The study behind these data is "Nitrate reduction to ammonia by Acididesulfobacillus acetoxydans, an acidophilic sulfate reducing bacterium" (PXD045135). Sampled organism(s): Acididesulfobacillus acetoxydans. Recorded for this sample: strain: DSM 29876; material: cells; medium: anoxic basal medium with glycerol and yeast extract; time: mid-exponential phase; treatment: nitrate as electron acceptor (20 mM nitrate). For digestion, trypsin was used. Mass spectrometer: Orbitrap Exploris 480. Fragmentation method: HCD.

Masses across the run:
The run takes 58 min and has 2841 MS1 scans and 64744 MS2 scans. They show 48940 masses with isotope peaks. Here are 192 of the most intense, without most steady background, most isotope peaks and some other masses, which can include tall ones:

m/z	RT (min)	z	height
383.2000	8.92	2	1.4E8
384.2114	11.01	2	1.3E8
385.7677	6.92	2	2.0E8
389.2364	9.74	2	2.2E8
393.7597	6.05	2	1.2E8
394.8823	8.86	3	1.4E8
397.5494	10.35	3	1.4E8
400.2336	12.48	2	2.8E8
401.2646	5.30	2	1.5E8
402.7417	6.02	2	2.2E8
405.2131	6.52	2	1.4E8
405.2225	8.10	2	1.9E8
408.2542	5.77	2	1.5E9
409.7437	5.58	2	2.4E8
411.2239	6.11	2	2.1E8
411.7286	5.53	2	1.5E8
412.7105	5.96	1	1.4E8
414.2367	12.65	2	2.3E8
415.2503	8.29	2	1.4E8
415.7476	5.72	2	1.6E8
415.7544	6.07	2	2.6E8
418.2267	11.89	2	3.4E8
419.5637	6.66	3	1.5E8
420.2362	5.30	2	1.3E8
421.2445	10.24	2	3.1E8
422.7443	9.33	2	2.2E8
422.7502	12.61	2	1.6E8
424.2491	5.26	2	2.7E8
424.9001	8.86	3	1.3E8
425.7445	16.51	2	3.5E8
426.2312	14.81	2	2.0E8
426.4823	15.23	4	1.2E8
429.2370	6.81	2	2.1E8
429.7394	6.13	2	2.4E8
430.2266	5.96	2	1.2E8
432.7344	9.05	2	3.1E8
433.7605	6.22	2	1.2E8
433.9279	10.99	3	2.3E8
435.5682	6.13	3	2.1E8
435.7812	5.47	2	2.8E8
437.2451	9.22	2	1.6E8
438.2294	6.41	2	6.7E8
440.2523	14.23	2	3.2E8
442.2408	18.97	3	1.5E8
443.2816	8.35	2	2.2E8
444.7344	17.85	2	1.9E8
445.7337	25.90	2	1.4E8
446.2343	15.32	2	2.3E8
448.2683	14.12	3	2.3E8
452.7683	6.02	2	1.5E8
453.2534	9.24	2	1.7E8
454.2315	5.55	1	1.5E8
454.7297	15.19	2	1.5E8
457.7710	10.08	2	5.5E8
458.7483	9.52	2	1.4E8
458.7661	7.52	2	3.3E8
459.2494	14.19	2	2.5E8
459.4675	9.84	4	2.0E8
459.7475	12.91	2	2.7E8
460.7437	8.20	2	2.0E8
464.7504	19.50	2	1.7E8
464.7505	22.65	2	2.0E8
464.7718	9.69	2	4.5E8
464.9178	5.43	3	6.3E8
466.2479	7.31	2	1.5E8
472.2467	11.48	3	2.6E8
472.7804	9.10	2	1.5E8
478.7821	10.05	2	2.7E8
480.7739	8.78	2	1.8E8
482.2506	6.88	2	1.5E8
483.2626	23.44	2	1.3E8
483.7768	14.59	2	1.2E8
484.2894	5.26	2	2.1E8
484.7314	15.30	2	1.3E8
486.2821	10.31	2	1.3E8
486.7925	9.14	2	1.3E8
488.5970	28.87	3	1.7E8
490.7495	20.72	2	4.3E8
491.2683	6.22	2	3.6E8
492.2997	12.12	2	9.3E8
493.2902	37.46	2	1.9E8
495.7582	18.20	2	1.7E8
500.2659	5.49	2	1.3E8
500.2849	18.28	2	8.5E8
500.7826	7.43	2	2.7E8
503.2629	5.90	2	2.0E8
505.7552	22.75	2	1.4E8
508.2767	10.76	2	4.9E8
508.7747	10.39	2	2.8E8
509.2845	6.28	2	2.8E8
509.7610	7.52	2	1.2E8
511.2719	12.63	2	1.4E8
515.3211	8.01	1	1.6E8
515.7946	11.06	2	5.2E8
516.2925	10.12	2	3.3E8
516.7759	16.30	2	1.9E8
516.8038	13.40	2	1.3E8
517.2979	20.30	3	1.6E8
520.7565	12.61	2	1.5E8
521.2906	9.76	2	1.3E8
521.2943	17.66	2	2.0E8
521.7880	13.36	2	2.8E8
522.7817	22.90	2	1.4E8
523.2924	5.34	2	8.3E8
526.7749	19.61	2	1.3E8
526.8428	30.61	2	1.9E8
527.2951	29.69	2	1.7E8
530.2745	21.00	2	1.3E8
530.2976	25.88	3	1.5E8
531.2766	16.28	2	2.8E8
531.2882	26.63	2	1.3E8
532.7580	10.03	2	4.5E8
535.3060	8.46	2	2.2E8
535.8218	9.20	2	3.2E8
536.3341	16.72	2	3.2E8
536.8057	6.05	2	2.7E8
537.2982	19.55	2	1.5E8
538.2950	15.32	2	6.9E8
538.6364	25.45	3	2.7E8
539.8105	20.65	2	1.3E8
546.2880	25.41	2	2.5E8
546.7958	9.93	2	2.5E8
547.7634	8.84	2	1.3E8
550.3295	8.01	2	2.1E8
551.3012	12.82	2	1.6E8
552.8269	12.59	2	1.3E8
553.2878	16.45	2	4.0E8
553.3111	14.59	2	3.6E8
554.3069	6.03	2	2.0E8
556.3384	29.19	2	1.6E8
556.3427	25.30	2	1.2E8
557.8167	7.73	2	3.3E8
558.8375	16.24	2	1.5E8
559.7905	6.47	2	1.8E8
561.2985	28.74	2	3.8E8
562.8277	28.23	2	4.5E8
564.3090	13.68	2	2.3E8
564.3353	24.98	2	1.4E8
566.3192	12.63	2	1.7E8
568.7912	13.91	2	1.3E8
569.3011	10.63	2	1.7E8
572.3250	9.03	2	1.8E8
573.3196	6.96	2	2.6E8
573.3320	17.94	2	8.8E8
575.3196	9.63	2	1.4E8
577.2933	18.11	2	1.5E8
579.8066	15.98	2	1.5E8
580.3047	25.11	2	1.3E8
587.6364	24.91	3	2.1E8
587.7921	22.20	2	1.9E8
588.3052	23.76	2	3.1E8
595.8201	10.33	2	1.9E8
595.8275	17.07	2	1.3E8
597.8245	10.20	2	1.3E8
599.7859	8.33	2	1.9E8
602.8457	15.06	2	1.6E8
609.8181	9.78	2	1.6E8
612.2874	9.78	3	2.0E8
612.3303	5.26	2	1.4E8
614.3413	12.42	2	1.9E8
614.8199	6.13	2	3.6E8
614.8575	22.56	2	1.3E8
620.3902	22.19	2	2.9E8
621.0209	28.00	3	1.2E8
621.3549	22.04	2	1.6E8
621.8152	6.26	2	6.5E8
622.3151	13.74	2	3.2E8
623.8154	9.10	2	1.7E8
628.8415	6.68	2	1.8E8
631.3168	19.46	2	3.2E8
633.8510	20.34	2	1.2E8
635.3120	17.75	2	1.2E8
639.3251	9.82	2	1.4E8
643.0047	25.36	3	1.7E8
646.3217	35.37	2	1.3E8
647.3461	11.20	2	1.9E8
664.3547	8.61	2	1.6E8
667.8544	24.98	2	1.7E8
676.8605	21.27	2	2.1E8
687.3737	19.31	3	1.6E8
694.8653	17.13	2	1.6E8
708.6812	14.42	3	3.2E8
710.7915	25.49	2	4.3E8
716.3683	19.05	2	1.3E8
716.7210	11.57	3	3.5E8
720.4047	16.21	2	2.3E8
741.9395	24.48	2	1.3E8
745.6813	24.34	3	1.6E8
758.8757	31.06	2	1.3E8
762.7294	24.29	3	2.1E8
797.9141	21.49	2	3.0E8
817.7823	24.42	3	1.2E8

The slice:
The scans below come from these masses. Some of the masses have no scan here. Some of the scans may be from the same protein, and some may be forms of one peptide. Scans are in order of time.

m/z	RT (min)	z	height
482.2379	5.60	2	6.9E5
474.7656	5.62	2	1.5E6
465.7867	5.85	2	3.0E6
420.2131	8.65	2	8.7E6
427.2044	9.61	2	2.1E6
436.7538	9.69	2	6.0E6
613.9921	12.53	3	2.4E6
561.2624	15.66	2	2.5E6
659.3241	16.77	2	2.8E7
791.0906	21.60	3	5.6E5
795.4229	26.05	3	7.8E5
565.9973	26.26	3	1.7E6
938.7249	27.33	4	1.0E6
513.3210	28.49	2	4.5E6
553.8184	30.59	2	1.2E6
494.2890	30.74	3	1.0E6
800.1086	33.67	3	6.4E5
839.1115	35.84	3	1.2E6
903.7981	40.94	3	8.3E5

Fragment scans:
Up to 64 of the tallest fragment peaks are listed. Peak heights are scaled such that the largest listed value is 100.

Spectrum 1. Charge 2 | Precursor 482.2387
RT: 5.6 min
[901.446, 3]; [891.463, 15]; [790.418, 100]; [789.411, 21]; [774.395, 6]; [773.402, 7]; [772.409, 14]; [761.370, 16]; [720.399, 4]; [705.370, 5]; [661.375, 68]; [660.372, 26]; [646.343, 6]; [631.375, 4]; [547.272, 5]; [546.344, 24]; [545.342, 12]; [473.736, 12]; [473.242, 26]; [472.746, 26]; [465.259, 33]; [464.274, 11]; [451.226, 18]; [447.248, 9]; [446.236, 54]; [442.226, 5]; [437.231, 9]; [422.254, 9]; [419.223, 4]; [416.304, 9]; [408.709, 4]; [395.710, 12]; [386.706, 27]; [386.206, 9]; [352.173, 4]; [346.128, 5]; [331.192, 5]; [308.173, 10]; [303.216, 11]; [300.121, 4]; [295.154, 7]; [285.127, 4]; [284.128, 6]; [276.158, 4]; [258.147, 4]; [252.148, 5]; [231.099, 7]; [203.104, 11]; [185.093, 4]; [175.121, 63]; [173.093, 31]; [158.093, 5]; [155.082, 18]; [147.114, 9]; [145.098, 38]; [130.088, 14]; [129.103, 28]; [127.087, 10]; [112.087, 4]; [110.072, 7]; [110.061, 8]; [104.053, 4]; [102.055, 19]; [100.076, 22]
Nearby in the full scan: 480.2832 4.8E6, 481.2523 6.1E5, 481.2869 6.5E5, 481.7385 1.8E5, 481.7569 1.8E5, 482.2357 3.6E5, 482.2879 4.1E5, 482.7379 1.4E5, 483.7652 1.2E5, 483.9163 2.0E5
Rank 1: TTDVAAEEK 0.90
Source protein: GCN5-related N-acetyltransferase = DSM 18033 (DEACI_0344, A0A8S0W9B5)
Fragment matches:
* 102.055 = imm. E
* 129.103 = y1-H2O+
* 130.088 = y1-NH3+
* 147.114 = y1+
* 185.093 = b2-H2O+
* 203.104 = b2+
* 258.147 = y2-H2O+
* 276.158 = y2+
* 300.121 = b3-H2O+
* 547.272 = y5+
* 646.343 = y6+
* 761.370 = y7+

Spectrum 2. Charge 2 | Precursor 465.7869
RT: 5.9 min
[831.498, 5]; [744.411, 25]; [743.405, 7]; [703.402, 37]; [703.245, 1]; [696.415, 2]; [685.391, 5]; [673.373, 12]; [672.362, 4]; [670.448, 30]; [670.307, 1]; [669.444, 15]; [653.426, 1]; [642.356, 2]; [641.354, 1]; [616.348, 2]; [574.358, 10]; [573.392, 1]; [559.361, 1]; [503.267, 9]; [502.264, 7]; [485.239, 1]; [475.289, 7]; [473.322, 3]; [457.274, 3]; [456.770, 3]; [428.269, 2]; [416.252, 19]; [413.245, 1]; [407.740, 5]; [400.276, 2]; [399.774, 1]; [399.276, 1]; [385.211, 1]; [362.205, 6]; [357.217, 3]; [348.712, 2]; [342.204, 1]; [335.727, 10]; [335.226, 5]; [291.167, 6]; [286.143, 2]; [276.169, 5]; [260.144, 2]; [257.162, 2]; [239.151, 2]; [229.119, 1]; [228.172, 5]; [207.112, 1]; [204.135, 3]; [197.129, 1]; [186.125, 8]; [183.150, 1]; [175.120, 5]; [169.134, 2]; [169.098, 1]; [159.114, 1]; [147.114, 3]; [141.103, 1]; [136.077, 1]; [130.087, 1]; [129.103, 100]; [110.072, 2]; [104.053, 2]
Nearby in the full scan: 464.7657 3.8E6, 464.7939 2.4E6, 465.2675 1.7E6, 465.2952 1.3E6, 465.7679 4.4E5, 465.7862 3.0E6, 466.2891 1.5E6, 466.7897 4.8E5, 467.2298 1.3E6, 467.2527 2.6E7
Rank 1: VKEVLASGK 0.99
Source protein: Integrator complex subunit 11 (DEACI_2884, A0A8S0XZ37)
Fragment matches:
* 129.103 = y1-H2O+
* 130.087 = y1-NH3+
* 147.114 = y1+
* 186.125 = y2-H2O+
* 204.135 = y2+
* 228.172 = b2+
* 291.167 = y3+
* 342.204 = int. EVL
* 357.217 = b3+
* 362.205 = y4+
* 407.740 = y8-NH3++
* 416.252 = y8++
* 457.274 = p-NH3++
* 475.289 = y5+
* 574.358 = y6+
* 685.391 = y7-H2O+
* 703.402 = y7+
* 831.498 = y8+

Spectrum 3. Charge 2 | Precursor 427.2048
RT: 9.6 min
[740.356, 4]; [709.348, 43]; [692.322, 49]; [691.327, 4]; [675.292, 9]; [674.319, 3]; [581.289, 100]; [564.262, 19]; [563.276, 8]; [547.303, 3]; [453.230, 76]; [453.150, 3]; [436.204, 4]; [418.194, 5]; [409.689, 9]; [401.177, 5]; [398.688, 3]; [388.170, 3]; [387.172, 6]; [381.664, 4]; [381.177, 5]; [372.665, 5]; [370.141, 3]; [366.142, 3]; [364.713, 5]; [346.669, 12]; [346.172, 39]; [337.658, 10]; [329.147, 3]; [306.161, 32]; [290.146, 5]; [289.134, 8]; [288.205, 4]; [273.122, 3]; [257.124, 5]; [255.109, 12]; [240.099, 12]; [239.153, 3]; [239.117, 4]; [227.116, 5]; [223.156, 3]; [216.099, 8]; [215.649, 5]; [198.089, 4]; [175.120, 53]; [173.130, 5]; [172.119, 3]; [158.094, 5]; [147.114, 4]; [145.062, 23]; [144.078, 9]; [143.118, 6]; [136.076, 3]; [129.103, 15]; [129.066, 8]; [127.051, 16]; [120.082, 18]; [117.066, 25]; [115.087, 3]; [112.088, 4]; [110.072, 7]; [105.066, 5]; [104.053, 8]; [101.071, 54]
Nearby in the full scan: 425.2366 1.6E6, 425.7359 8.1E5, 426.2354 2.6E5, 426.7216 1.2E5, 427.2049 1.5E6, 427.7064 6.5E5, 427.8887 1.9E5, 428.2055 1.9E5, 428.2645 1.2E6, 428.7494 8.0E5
Rank 1: GSQQFMR 0.99
Source protein: Cytochrome c protein (DEACI_0674, A0A8S0Y1W4)
Fragment matches:
* 101.071 = imm. Q
* 104.053 = imm. M
* 112.088 = imm. R-NH3
* 117.066 = a2+
* 120.082 = imm. F
* 127.051 = b2-H2O+
* 145.062 = b2+
* 158.094 = y1-NH3+
* 175.120 = y1+
* 198.089 = int. SQ-H2O
* 216.099 = int. SQ
* 255.109 = b3-H2O+
* 257.124 = int. QQ
* 273.122 = b3+
* 289.134 = y2-NH3+
* 306.161 = y2+
* 401.177 = b4+
* 418.194 = p-H2O++
* 436.204 = y3-NH3+
* 453.230 = y3+
* 563.276 = y4-H2O+
* 564.262 = y4-NH3+
* 581.289 = y4+
* 692.322 = y5-NH3+
* 709.348 = y5+

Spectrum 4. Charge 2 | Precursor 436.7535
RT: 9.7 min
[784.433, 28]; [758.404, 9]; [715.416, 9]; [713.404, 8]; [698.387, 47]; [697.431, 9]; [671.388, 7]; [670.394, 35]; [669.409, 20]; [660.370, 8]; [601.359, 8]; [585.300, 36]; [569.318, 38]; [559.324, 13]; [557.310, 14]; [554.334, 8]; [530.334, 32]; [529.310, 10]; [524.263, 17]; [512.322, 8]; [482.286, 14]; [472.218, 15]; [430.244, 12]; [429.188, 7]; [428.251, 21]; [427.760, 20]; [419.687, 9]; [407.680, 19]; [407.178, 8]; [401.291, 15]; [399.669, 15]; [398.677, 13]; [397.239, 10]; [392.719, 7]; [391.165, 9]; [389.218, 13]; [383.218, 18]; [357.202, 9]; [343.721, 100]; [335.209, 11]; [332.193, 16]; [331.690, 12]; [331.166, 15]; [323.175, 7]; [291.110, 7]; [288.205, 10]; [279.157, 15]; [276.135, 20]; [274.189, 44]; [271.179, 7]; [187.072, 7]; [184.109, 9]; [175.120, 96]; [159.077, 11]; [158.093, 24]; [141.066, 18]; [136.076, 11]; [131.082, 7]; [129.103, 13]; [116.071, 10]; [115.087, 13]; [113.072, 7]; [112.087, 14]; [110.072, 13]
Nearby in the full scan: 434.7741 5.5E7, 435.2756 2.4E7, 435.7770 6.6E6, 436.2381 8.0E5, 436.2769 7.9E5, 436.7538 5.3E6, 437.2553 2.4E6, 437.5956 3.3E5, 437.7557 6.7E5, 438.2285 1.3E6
Rank 1: REGELIR 0.90
Source protein: DNA replication and repair protein RecF (recF, A0A8S0WL47)
Fragment matches:
* 112.087 = imm. R-NH3
* 158.093 = y1-NH3+
* 175.120 = y1+
* 271.179 = y2-NH3+
* 288.205 = y2+
* 401.291 = y3+
* 472.218 = b4+
* 512.322 = y4-H2O+
* 530.334 = y4+
* 557.310 = a5+
* 585.300 = b5+
* 670.394 = a6+
* 698.387 = b6+

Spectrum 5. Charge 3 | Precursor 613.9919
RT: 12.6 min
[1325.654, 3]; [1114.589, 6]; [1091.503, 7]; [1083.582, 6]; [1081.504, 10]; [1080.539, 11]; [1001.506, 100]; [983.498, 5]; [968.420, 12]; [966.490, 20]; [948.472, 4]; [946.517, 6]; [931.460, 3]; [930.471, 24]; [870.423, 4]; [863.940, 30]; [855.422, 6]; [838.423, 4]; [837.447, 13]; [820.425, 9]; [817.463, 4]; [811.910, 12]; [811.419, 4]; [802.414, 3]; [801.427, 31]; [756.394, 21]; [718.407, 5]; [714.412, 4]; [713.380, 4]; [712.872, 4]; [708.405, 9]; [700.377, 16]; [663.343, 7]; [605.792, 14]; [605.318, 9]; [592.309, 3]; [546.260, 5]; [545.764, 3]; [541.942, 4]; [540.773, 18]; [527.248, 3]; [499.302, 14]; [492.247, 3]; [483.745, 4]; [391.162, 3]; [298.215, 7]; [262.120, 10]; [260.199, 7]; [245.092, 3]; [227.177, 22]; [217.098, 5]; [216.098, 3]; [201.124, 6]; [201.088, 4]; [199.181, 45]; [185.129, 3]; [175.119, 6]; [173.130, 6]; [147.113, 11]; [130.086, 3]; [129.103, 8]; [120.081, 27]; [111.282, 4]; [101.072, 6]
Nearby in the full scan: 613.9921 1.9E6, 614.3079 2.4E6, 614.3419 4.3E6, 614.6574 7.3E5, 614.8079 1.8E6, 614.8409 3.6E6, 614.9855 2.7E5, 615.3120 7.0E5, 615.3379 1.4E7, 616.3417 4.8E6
Rank 1: ISQSVNQHEVLNMGKR 0.99
Source protein: Integrator complex subunit 11 (DEACI_2884, A0A8S0XZ37)
Fragment matches:
* 101.072 = imm. Q
* 173.130 = a2+
* 175.119 = y1+
* 201.124 = b2+
* 605.318 = y5+
* 663.343 = y11++
* 712.872 = y12++
* 713.380 = y12++ 13C
* 718.407 = y6+
* 756.394 = y13++
* 811.419 = y14-H2O++
* 811.910 = y14-NH3++
* 817.463 = y7+
* 820.425 = y14++
* 855.422 = y15-NH3++
* 863.940 = y15++
* 946.517 = y8+
* 1083.582 = y9+
Likely co-fragmented peptide: IIAETSNPNLR (2+, m/z 614.34): b2+ 227.177, b3+ 298.215, y4+ 499.302, y6+ 700.377, y7+ 801.427, y8+ 930.471, y9+ 1001.506, y10+ 1114.589

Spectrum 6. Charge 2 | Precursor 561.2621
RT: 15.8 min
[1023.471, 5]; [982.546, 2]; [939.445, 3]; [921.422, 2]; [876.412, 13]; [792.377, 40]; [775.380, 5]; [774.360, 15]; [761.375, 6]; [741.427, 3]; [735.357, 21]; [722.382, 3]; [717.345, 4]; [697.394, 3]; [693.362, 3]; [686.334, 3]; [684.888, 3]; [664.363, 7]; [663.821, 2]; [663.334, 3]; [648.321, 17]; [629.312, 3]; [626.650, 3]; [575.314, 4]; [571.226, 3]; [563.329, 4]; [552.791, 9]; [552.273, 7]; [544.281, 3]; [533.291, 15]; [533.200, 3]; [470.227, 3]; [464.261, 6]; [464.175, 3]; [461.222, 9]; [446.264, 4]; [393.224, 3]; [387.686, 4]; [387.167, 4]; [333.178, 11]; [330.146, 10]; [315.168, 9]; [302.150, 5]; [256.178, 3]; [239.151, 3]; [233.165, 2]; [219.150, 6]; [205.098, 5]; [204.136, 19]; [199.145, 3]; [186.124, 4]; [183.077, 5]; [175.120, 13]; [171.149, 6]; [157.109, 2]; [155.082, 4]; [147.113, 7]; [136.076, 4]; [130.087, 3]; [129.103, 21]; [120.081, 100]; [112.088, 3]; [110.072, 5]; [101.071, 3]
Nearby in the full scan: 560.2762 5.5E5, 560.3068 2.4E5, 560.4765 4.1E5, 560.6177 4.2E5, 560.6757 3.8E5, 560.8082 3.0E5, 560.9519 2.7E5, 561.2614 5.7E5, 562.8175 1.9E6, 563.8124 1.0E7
Rank 1: TMQEGEAIDK 0.90
Source protein: GntR bacterial regulatory protein HTH signature (DEACI_1427, A0A8S0WMT6)
Fragment matches:
* 101.071 = imm. Q
* 129.103 = y1-H2O+
* 130.087 = y1-NH3+
* 147.113 = y1+
* 205.098 = a2+
* 446.264 = y4+
* 575.314 = y5+
* 761.375 = y7+

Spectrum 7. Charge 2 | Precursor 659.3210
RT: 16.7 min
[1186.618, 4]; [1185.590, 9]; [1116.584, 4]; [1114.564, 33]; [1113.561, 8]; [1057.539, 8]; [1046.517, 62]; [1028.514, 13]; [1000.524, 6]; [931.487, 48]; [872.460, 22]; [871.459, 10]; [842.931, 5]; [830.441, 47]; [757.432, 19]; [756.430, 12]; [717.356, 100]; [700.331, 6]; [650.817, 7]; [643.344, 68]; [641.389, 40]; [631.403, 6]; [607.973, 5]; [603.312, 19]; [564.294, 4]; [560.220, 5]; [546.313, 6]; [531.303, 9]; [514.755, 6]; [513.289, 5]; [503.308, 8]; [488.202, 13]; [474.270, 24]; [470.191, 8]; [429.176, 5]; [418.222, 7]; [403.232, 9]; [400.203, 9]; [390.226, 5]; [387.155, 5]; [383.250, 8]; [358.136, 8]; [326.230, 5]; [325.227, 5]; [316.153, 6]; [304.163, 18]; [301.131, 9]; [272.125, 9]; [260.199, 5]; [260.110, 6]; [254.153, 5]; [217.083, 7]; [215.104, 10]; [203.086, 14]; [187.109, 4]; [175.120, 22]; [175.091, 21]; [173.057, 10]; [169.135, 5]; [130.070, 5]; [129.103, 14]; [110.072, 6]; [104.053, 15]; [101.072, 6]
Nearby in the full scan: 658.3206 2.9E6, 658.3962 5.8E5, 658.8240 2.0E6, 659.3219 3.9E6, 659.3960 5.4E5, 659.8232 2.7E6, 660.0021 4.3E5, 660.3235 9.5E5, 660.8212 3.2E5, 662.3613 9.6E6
Rank 1: GDVDTINEAVER 0.99
Source protein: UPF0735 ACT domain-containing protein DEACI_2608 (DEACI_2608, A0A8S0WPM4)
Fragment matches:
* 173.057 = b2+
* 175.120 = y1+
* 187.109 = int. DV-CO
* 215.104 = int. DV
* 217.083 = int. DT
* 272.125 = b3+
* 304.163 = y2+
* 316.153 = int. VDT
* 387.155 = b4+
* 403.232 = y3+
* 470.191 = b5-H2O+
* 474.270 = y4+
* 488.202 = b5+
* 514.755 = y9-H2O++
* 564.294 = y10-H2O++
* 603.312 = y5+
* 700.331 = y6-NH3+
* 717.356 = y6+
* 830.441 = y7+
* 931.487 = y8+
* 1028.514 = y9-H2O+
* 1046.517 = y9+
Likely co-fragmented peptide: MAGGQDIPIEER (2+, m/z 658.32): b2+ 203.086, b3+ 260.110, b6+ 560.220, y5+ 643.344, y6+ 756.430, y7+ 871.459, y10+ 1113.561

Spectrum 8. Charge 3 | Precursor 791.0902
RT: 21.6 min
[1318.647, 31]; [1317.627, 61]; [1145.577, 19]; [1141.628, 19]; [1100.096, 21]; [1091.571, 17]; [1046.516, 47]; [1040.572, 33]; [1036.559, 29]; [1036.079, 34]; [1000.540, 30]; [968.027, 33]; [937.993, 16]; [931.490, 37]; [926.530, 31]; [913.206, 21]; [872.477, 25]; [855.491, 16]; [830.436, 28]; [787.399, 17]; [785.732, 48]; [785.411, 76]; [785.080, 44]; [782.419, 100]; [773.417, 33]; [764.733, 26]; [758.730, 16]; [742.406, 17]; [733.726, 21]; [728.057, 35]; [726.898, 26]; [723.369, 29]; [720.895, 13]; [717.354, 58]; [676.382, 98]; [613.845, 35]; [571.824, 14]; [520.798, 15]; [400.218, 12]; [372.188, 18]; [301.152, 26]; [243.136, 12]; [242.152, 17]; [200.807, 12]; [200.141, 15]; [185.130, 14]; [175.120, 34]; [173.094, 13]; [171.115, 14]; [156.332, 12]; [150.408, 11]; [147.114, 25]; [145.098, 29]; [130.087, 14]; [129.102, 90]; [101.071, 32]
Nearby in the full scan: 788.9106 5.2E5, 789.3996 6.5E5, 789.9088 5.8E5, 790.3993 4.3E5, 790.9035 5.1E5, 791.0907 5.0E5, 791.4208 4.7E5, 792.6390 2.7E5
Against scan 7, this peptide measures about 1053.62 Da heavier. The peaks in common include scan 7's y1+, y6+, y7+, y8+ and y9+.
Rank 1: TAQAKELLAKGDVDTINEAVER 0.99
Source protein: UPF0735 ACT domain-containing protein DEACI_2608 (DEACI_2608, A0A8S0WPM4)
Fragment matches:
* 101.071 = imm. Q
* 145.098 = a2+
* 171.115 = int. AV
* 173.094 = b2+
* 175.120 = y1+
* 185.130 = int. LA
* 200.141 = int. AK
* 243.136 = int. EL
* 301.152 = b3+
* 372.188 = b4+
* 400.218 = int. KGDV
* 613.845 = b12++
* 717.354 = y6+
* 720.895 = b14++
* 723.369 = y13++
* 733.726 = y20+++
* 742.406 = b7+
* 785.080 = p-H2O+++
* 785.411 = p-NH3+++
* 830.436 = y7+
* 855.491 = b8+
* 926.530 = b9+
* 931.490 = y8+
* 1000.540 = y18++
* 1046.516 = y9+
* 1091.571 = y20-NH3++
* 1100.096 = y20++
* 1145.577 = y10+
* 1317.627 = y12+

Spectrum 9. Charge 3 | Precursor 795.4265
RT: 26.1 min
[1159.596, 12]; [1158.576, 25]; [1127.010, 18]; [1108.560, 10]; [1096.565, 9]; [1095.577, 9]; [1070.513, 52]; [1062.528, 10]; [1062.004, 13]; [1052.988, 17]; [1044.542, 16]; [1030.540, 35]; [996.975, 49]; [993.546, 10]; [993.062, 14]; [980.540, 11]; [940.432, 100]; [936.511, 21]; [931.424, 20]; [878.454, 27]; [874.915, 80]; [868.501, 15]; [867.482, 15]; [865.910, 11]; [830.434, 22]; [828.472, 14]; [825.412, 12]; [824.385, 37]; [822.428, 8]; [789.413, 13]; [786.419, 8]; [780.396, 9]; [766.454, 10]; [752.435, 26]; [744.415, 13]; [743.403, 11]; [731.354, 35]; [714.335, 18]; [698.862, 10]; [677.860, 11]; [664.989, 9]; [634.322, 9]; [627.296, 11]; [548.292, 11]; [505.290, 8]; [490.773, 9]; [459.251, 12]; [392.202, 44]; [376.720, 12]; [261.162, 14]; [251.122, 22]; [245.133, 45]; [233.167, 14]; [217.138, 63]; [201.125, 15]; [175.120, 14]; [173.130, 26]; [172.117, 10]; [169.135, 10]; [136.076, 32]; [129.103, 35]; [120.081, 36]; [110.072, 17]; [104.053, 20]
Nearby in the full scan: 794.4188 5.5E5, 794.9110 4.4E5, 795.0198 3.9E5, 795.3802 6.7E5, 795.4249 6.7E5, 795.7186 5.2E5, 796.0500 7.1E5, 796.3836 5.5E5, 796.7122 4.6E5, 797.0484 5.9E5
Rank 1: KPLIWDNYPVNDYTYVQKK 0.90
Source protein: Bifunctional protein NCOAT (DEACI_2630, A0A8S0WGM1)
Fragment matches:
* 129.103 = y1-H2O+
* 136.076 = imm. Y
* 677.860 = y11++
* 766.454 = y6+
* 789.413 = p-H2O+++
* 867.482 = b7+
* 1030.540 = b8+
* 1044.542 = y8+
* 1158.576 = y9+

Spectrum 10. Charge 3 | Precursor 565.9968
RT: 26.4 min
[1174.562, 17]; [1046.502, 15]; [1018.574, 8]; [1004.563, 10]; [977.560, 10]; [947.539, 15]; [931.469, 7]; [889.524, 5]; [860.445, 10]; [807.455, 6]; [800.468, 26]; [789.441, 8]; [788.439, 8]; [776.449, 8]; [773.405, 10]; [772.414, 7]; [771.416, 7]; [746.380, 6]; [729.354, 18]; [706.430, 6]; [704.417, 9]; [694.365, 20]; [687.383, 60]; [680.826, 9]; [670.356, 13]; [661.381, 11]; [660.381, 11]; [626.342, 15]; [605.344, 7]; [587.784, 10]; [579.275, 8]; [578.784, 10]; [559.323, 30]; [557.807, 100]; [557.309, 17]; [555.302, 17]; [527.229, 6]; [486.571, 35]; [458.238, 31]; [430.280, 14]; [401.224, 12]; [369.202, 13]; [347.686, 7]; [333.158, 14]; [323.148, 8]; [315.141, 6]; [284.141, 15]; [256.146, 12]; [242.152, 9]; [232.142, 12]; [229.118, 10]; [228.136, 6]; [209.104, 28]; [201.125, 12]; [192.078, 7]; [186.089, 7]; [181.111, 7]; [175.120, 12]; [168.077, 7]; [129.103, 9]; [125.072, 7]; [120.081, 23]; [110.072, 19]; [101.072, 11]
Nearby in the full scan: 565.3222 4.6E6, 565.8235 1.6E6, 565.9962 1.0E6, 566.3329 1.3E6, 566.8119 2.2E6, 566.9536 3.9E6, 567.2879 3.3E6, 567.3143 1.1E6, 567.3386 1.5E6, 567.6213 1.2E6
Rank 1: AHNIVALGLIHVPEGR 0.99
Source protein: ABC transporter (DEACI_1616, A0A8S0VWK1)
Fragment matches:
* 110.072 = imm. H
* 175.120 = y1+
* 181.111 = a2+
* 209.104 = b2+
* 232.142 = y2+
* 242.152 = int. ALG
* 323.148 = b3+
* 347.686 = y6++
* 458.238 = y4+
* 557.309 = y5+
* 694.365 = y6+
* 776.449 = b8+
* 789.441 = y7-H2O+
* 807.455 = y7+
* 889.524 = b9+
* 977.560 = y9+
Likely co-fragmented peptide: QGFIQEALAR (2+, m/z 566.81): b2+ 186.089, b3+ 333.158, y4+ 430.280, y5+ 559.323, y6+ 687.383, y7+ 800.468, y8+ 947.539, y9+ 1004.563

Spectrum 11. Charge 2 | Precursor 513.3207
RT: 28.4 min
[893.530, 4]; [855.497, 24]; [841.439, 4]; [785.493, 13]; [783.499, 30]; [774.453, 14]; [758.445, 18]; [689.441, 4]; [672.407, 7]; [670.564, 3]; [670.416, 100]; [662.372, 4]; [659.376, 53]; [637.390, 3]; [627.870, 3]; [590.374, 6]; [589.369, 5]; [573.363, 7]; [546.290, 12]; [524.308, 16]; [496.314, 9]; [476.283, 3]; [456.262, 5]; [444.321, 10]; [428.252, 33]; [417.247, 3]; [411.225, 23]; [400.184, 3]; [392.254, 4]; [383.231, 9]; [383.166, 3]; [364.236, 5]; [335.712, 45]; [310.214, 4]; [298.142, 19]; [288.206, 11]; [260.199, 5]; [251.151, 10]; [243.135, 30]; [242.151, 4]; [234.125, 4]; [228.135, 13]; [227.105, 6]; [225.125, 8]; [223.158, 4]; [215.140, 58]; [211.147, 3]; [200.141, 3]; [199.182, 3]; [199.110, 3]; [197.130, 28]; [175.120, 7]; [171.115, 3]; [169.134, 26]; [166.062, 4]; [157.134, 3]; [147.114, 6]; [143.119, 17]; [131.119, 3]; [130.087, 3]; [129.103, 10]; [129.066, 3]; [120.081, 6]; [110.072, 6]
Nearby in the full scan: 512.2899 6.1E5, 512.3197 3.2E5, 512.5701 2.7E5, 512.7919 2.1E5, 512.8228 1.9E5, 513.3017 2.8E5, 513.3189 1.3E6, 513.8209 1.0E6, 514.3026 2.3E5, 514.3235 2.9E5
Rank 1: EILPEAILK 0.99
Source protein: UPF0735 ACT domain-containing protein DEACI_2608 (DEACI_2608, A0A8S0WPM4)
Fragment matches:
* 129.103 = y1-H2O+
* 130.087 = y1-NH3+
* 147.114 = y1+
* 215.140 = a2+
* 225.125 = b2-H2O+
* 243.135 = b2+
* 260.199 = y2+
* 298.142 = int. PEA
* 335.712 = y6++
* 392.254 = y7++
* 411.225 = int. LPEA
* 444.321 = y4+
* 524.308 = int. PEAIL
* 573.363 = y5+
* 670.416 = y6+
* 783.499 = y7+
Likely co-fragmented peptide: GLPVIEELR (2+, m/z 513.31): b2+ 171.115, y1+ 175.120, y2+ 288.206, y3+ 417.247, y4+ 546.290, y5+ 659.376, y6+ 758.445, y7+ 855.497

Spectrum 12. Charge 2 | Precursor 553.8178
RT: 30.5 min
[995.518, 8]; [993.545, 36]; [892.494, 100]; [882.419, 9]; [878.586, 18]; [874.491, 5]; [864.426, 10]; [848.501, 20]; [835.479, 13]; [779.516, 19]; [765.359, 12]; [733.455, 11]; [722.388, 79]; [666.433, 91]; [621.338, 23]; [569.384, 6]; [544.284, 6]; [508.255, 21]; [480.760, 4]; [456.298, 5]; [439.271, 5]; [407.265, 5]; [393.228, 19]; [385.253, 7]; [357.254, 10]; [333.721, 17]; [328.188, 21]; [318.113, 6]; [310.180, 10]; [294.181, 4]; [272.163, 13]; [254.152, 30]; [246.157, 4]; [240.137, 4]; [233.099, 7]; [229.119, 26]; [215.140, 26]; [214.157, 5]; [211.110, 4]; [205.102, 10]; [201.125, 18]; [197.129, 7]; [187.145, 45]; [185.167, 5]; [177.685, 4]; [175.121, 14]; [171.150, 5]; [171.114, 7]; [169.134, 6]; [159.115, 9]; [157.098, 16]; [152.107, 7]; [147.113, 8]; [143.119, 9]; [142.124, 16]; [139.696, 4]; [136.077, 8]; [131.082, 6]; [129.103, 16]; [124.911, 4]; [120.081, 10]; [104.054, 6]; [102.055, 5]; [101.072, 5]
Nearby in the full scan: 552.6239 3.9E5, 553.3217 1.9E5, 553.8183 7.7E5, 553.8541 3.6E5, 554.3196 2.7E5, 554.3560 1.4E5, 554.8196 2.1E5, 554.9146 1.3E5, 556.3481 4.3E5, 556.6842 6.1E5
Rank 1: LTGLTLDFAR 0.99
Source protein: Integrator complex subunit 11 (DEACI_2884, A0A8S0XZ37)
Fragment matches:
* 120.081 = imm. F
* 143.119 = int. GL-CO
* 171.114 = int. GL
* 175.121 = y1+
* 187.145 = a2+
* 197.129 = b2-H2O+
* 215.140 = b2+
* 246.157 = y2+
* 254.152 = b3-H2O+
* 272.163 = b3+
* 357.254 = a4+
* 385.253 = b4+
* 393.228 = y3+
* 508.255 = y4+
* 621.338 = y5+
* 722.388 = y6+
* 835.479 = y7+
* 874.491 = y8-H2O+
* 892.494 = y8+
* 993.545 = y9+
Likely co-fragmented peptide: EVVLPLAPLR (2+, m/z 553.85): b2+ 229.119, b3+ 328.188, y4+ 456.298, y5+ 569.384, y6+ 666.433, y7+ 779.516, y8+ 878.586

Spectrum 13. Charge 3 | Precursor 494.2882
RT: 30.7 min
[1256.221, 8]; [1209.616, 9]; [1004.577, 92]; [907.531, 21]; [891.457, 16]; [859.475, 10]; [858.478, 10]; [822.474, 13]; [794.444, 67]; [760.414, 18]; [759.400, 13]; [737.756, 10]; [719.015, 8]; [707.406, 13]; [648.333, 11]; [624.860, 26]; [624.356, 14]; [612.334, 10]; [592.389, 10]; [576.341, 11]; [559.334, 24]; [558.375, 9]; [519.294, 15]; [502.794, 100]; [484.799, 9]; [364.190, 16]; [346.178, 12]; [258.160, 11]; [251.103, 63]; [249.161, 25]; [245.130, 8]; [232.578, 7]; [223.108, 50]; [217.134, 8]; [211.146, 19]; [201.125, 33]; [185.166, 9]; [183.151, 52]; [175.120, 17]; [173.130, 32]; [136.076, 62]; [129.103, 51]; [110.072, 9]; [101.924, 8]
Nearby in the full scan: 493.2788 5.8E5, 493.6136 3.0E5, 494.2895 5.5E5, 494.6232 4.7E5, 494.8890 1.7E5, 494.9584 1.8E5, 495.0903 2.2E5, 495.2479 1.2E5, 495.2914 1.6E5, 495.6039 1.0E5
Rank 1: ISYLPLSDAFKVK 0.99
Source protein: Integrator complex subunit 11 (DEACI_2884, A0A8S0XZ37)
Fragment matches:
* 129.103 = y1-H2O+
* 136.076 = imm. Y
* 173.130 = a2+
* 183.151 = int. LP-CO
* 201.125 = b2+
* 211.146 = int. LP
* 223.108 = int. SY-CO
* 251.103 = int. SY
* 346.178 = b3-H2O+
* 364.190 = b3+
* 502.794 = y9++
* 559.334 = y10++
* 592.389 = y5+
* 707.406 = y6+
* 794.444 = y7+
* 907.531 = y8+
* 1004.577 = y9+

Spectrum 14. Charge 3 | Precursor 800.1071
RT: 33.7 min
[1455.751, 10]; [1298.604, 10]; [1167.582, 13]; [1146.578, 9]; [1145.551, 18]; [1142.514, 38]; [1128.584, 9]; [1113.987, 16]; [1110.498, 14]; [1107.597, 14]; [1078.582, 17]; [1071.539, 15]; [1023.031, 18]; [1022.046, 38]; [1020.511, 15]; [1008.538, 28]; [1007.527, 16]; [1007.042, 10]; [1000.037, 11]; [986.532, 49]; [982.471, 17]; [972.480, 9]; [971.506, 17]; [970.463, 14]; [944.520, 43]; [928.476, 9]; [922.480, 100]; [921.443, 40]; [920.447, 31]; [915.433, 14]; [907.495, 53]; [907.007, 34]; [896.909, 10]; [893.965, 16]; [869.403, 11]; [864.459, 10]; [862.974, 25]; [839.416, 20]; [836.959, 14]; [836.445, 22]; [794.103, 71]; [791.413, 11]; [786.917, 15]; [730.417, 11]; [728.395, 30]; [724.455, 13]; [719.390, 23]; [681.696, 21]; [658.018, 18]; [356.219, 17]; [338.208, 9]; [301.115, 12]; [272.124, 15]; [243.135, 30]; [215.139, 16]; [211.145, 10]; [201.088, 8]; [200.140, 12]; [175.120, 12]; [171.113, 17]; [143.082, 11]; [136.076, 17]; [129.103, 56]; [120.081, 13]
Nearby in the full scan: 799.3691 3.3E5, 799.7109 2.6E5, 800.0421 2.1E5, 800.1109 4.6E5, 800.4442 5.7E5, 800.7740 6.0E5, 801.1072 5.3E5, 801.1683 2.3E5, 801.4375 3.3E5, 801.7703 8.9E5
Rank 1: ELLAKGDVDTINEAVERVALSR 0.90
Source protein: UPF0735 ACT domain-containing protein DEACI_2608 (DEACI_2608, A0A8S0WPM4)
Fragment matches:
* 175.120 = y1+
* 215.139 = a2+
* 243.135 = b2+
* 272.124 = int. GDV
* 338.208 = b3-H2O+
* 356.219 = b3+
* 681.696 = y19+++
* 719.390 = y20+++
* 786.917 = y14++
* 794.103 = p-H2O+++
* 836.445 = y15++
* 893.965 = y16++
* 922.480 = y17++
* 986.532 = y18++
* 1022.046 = y19++
* 1078.582 = y20++

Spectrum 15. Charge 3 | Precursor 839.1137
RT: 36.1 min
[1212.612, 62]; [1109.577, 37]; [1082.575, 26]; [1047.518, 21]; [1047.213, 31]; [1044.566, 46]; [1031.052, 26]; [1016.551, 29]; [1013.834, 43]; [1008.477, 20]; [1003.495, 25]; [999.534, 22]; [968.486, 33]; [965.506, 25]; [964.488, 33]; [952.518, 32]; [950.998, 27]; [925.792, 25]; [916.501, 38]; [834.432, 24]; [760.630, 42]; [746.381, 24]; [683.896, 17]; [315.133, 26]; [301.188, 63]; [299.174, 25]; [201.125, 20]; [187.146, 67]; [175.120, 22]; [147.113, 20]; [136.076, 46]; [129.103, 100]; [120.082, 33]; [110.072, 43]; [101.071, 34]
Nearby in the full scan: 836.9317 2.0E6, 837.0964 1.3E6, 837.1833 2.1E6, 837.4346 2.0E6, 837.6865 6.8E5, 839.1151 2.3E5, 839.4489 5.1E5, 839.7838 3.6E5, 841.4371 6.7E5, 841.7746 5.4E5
Rank 1: LGQEGQAGLLALNYLDLSSRDPGK 0.90
Source protein: Bifunctional protein NCOAT (DEACI_2630, A0A8S0WGM1)
Fragment matches:
* 101.071 = imm. Q
* 129.103 = y1-H2O+
* 136.076 = imm. Y
* 147.113 = y1+
* 299.174 = b3+
* 301.188 = y3+
* 315.133 = int. GQE
* 746.381 = y7+
* 916.501 = y17++
* 1044.566 = y20++

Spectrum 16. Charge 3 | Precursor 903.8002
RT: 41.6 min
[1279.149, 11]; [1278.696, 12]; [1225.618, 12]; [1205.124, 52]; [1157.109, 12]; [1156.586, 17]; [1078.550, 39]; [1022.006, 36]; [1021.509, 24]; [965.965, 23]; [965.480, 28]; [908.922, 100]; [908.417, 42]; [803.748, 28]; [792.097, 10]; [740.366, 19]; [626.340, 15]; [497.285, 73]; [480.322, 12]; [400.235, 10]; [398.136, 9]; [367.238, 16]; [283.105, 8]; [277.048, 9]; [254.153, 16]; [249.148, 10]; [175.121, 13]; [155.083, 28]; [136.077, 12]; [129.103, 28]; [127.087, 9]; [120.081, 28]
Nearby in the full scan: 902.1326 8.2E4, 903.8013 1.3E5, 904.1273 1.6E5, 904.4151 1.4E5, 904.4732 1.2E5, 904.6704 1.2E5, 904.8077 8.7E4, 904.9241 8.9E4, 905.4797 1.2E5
Rank 1: not identified

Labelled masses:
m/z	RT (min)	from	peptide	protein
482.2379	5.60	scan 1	TTDVAAEEK	GCN5-related N-acetyltransferase = DSM 18033 (A0A8S0W9B5)
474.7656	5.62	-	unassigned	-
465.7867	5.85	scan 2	VKEVLASGK	Integrator complex subunit 11 (A0A8S0XZ37)
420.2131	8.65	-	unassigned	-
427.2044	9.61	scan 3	GSQQFMR	Cytochrome c protein (A0A8S0Y1W4)
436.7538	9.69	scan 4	REGELIR	recF
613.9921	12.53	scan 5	ISQSVNQHEVLNMGKR	Integrator complex subunit 11 (A0A8S0XZ37)
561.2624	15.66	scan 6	TMQEGEAIDK	GntR bacterial regulatory protein HTH signature (A0A8S0WMT6)
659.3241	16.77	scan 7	GDVDTINEAVER	UPF0735 ACT domain-containing protein DEACI_2608 (A0A8S0WPM4)
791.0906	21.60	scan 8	TAQAKELLAKGDVDTINEAVER	UPF0735 ACT domain-containing protein DEACI_2608 (A0A8S0WPM4)
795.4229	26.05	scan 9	KPLIWDNYPVNDYTYVQKK	Bifunctional protein NCOAT (A0A8S0WGM1)
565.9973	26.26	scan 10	AHNIVALGLIHVPEGR	ABC transporter (A0A8S0VWK1)
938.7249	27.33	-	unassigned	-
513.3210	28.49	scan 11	EILPEAILK	UPF0735 ACT domain-containing protein DEACI_2608 (A0A8S0WPM4)
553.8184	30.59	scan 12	LTGLTLDFAR	Integrator complex subunit 11 (A0A8S0XZ37)
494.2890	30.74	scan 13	ISYLPLSDAFKVK	Integrator complex subunit 11 (A0A8S0XZ37)
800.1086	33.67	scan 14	ELLAKGDVDTINEAVERVALSR	UPF0735 ACT domain-containing protein DEACI_2608 (A0A8S0WPM4)
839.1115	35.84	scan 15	LGQEGQAGLLALNYLDLSSRDPGK	Bifunctional protein NCOAT (A0A8S0WGM1)
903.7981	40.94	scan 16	unassigned	-

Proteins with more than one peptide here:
- Scans 2, 5, 12 and 13: 4 peptides of Integrator complex subunit 11 (DEACI_2884, A0A8S0XZ37). These scans cover residues 214-222, 640-652, 765-780 and 823-832 of its 833 residues.
- Scans 7, 8, 11 and 14: 4 peptides of UPF0735 ACT domain-containing protein DEACI_2608 (DEACI_2608, A0A8S0WPM4). These scans cover residues 14-49 of its 148 residues.
- Scans 9 and 15: 2 peptides of Bifunctional protein NCOAT (DEACI_2630, A0A8S0WGM1). These scans cover residues 294-312 and 462-485 of its 520 residues.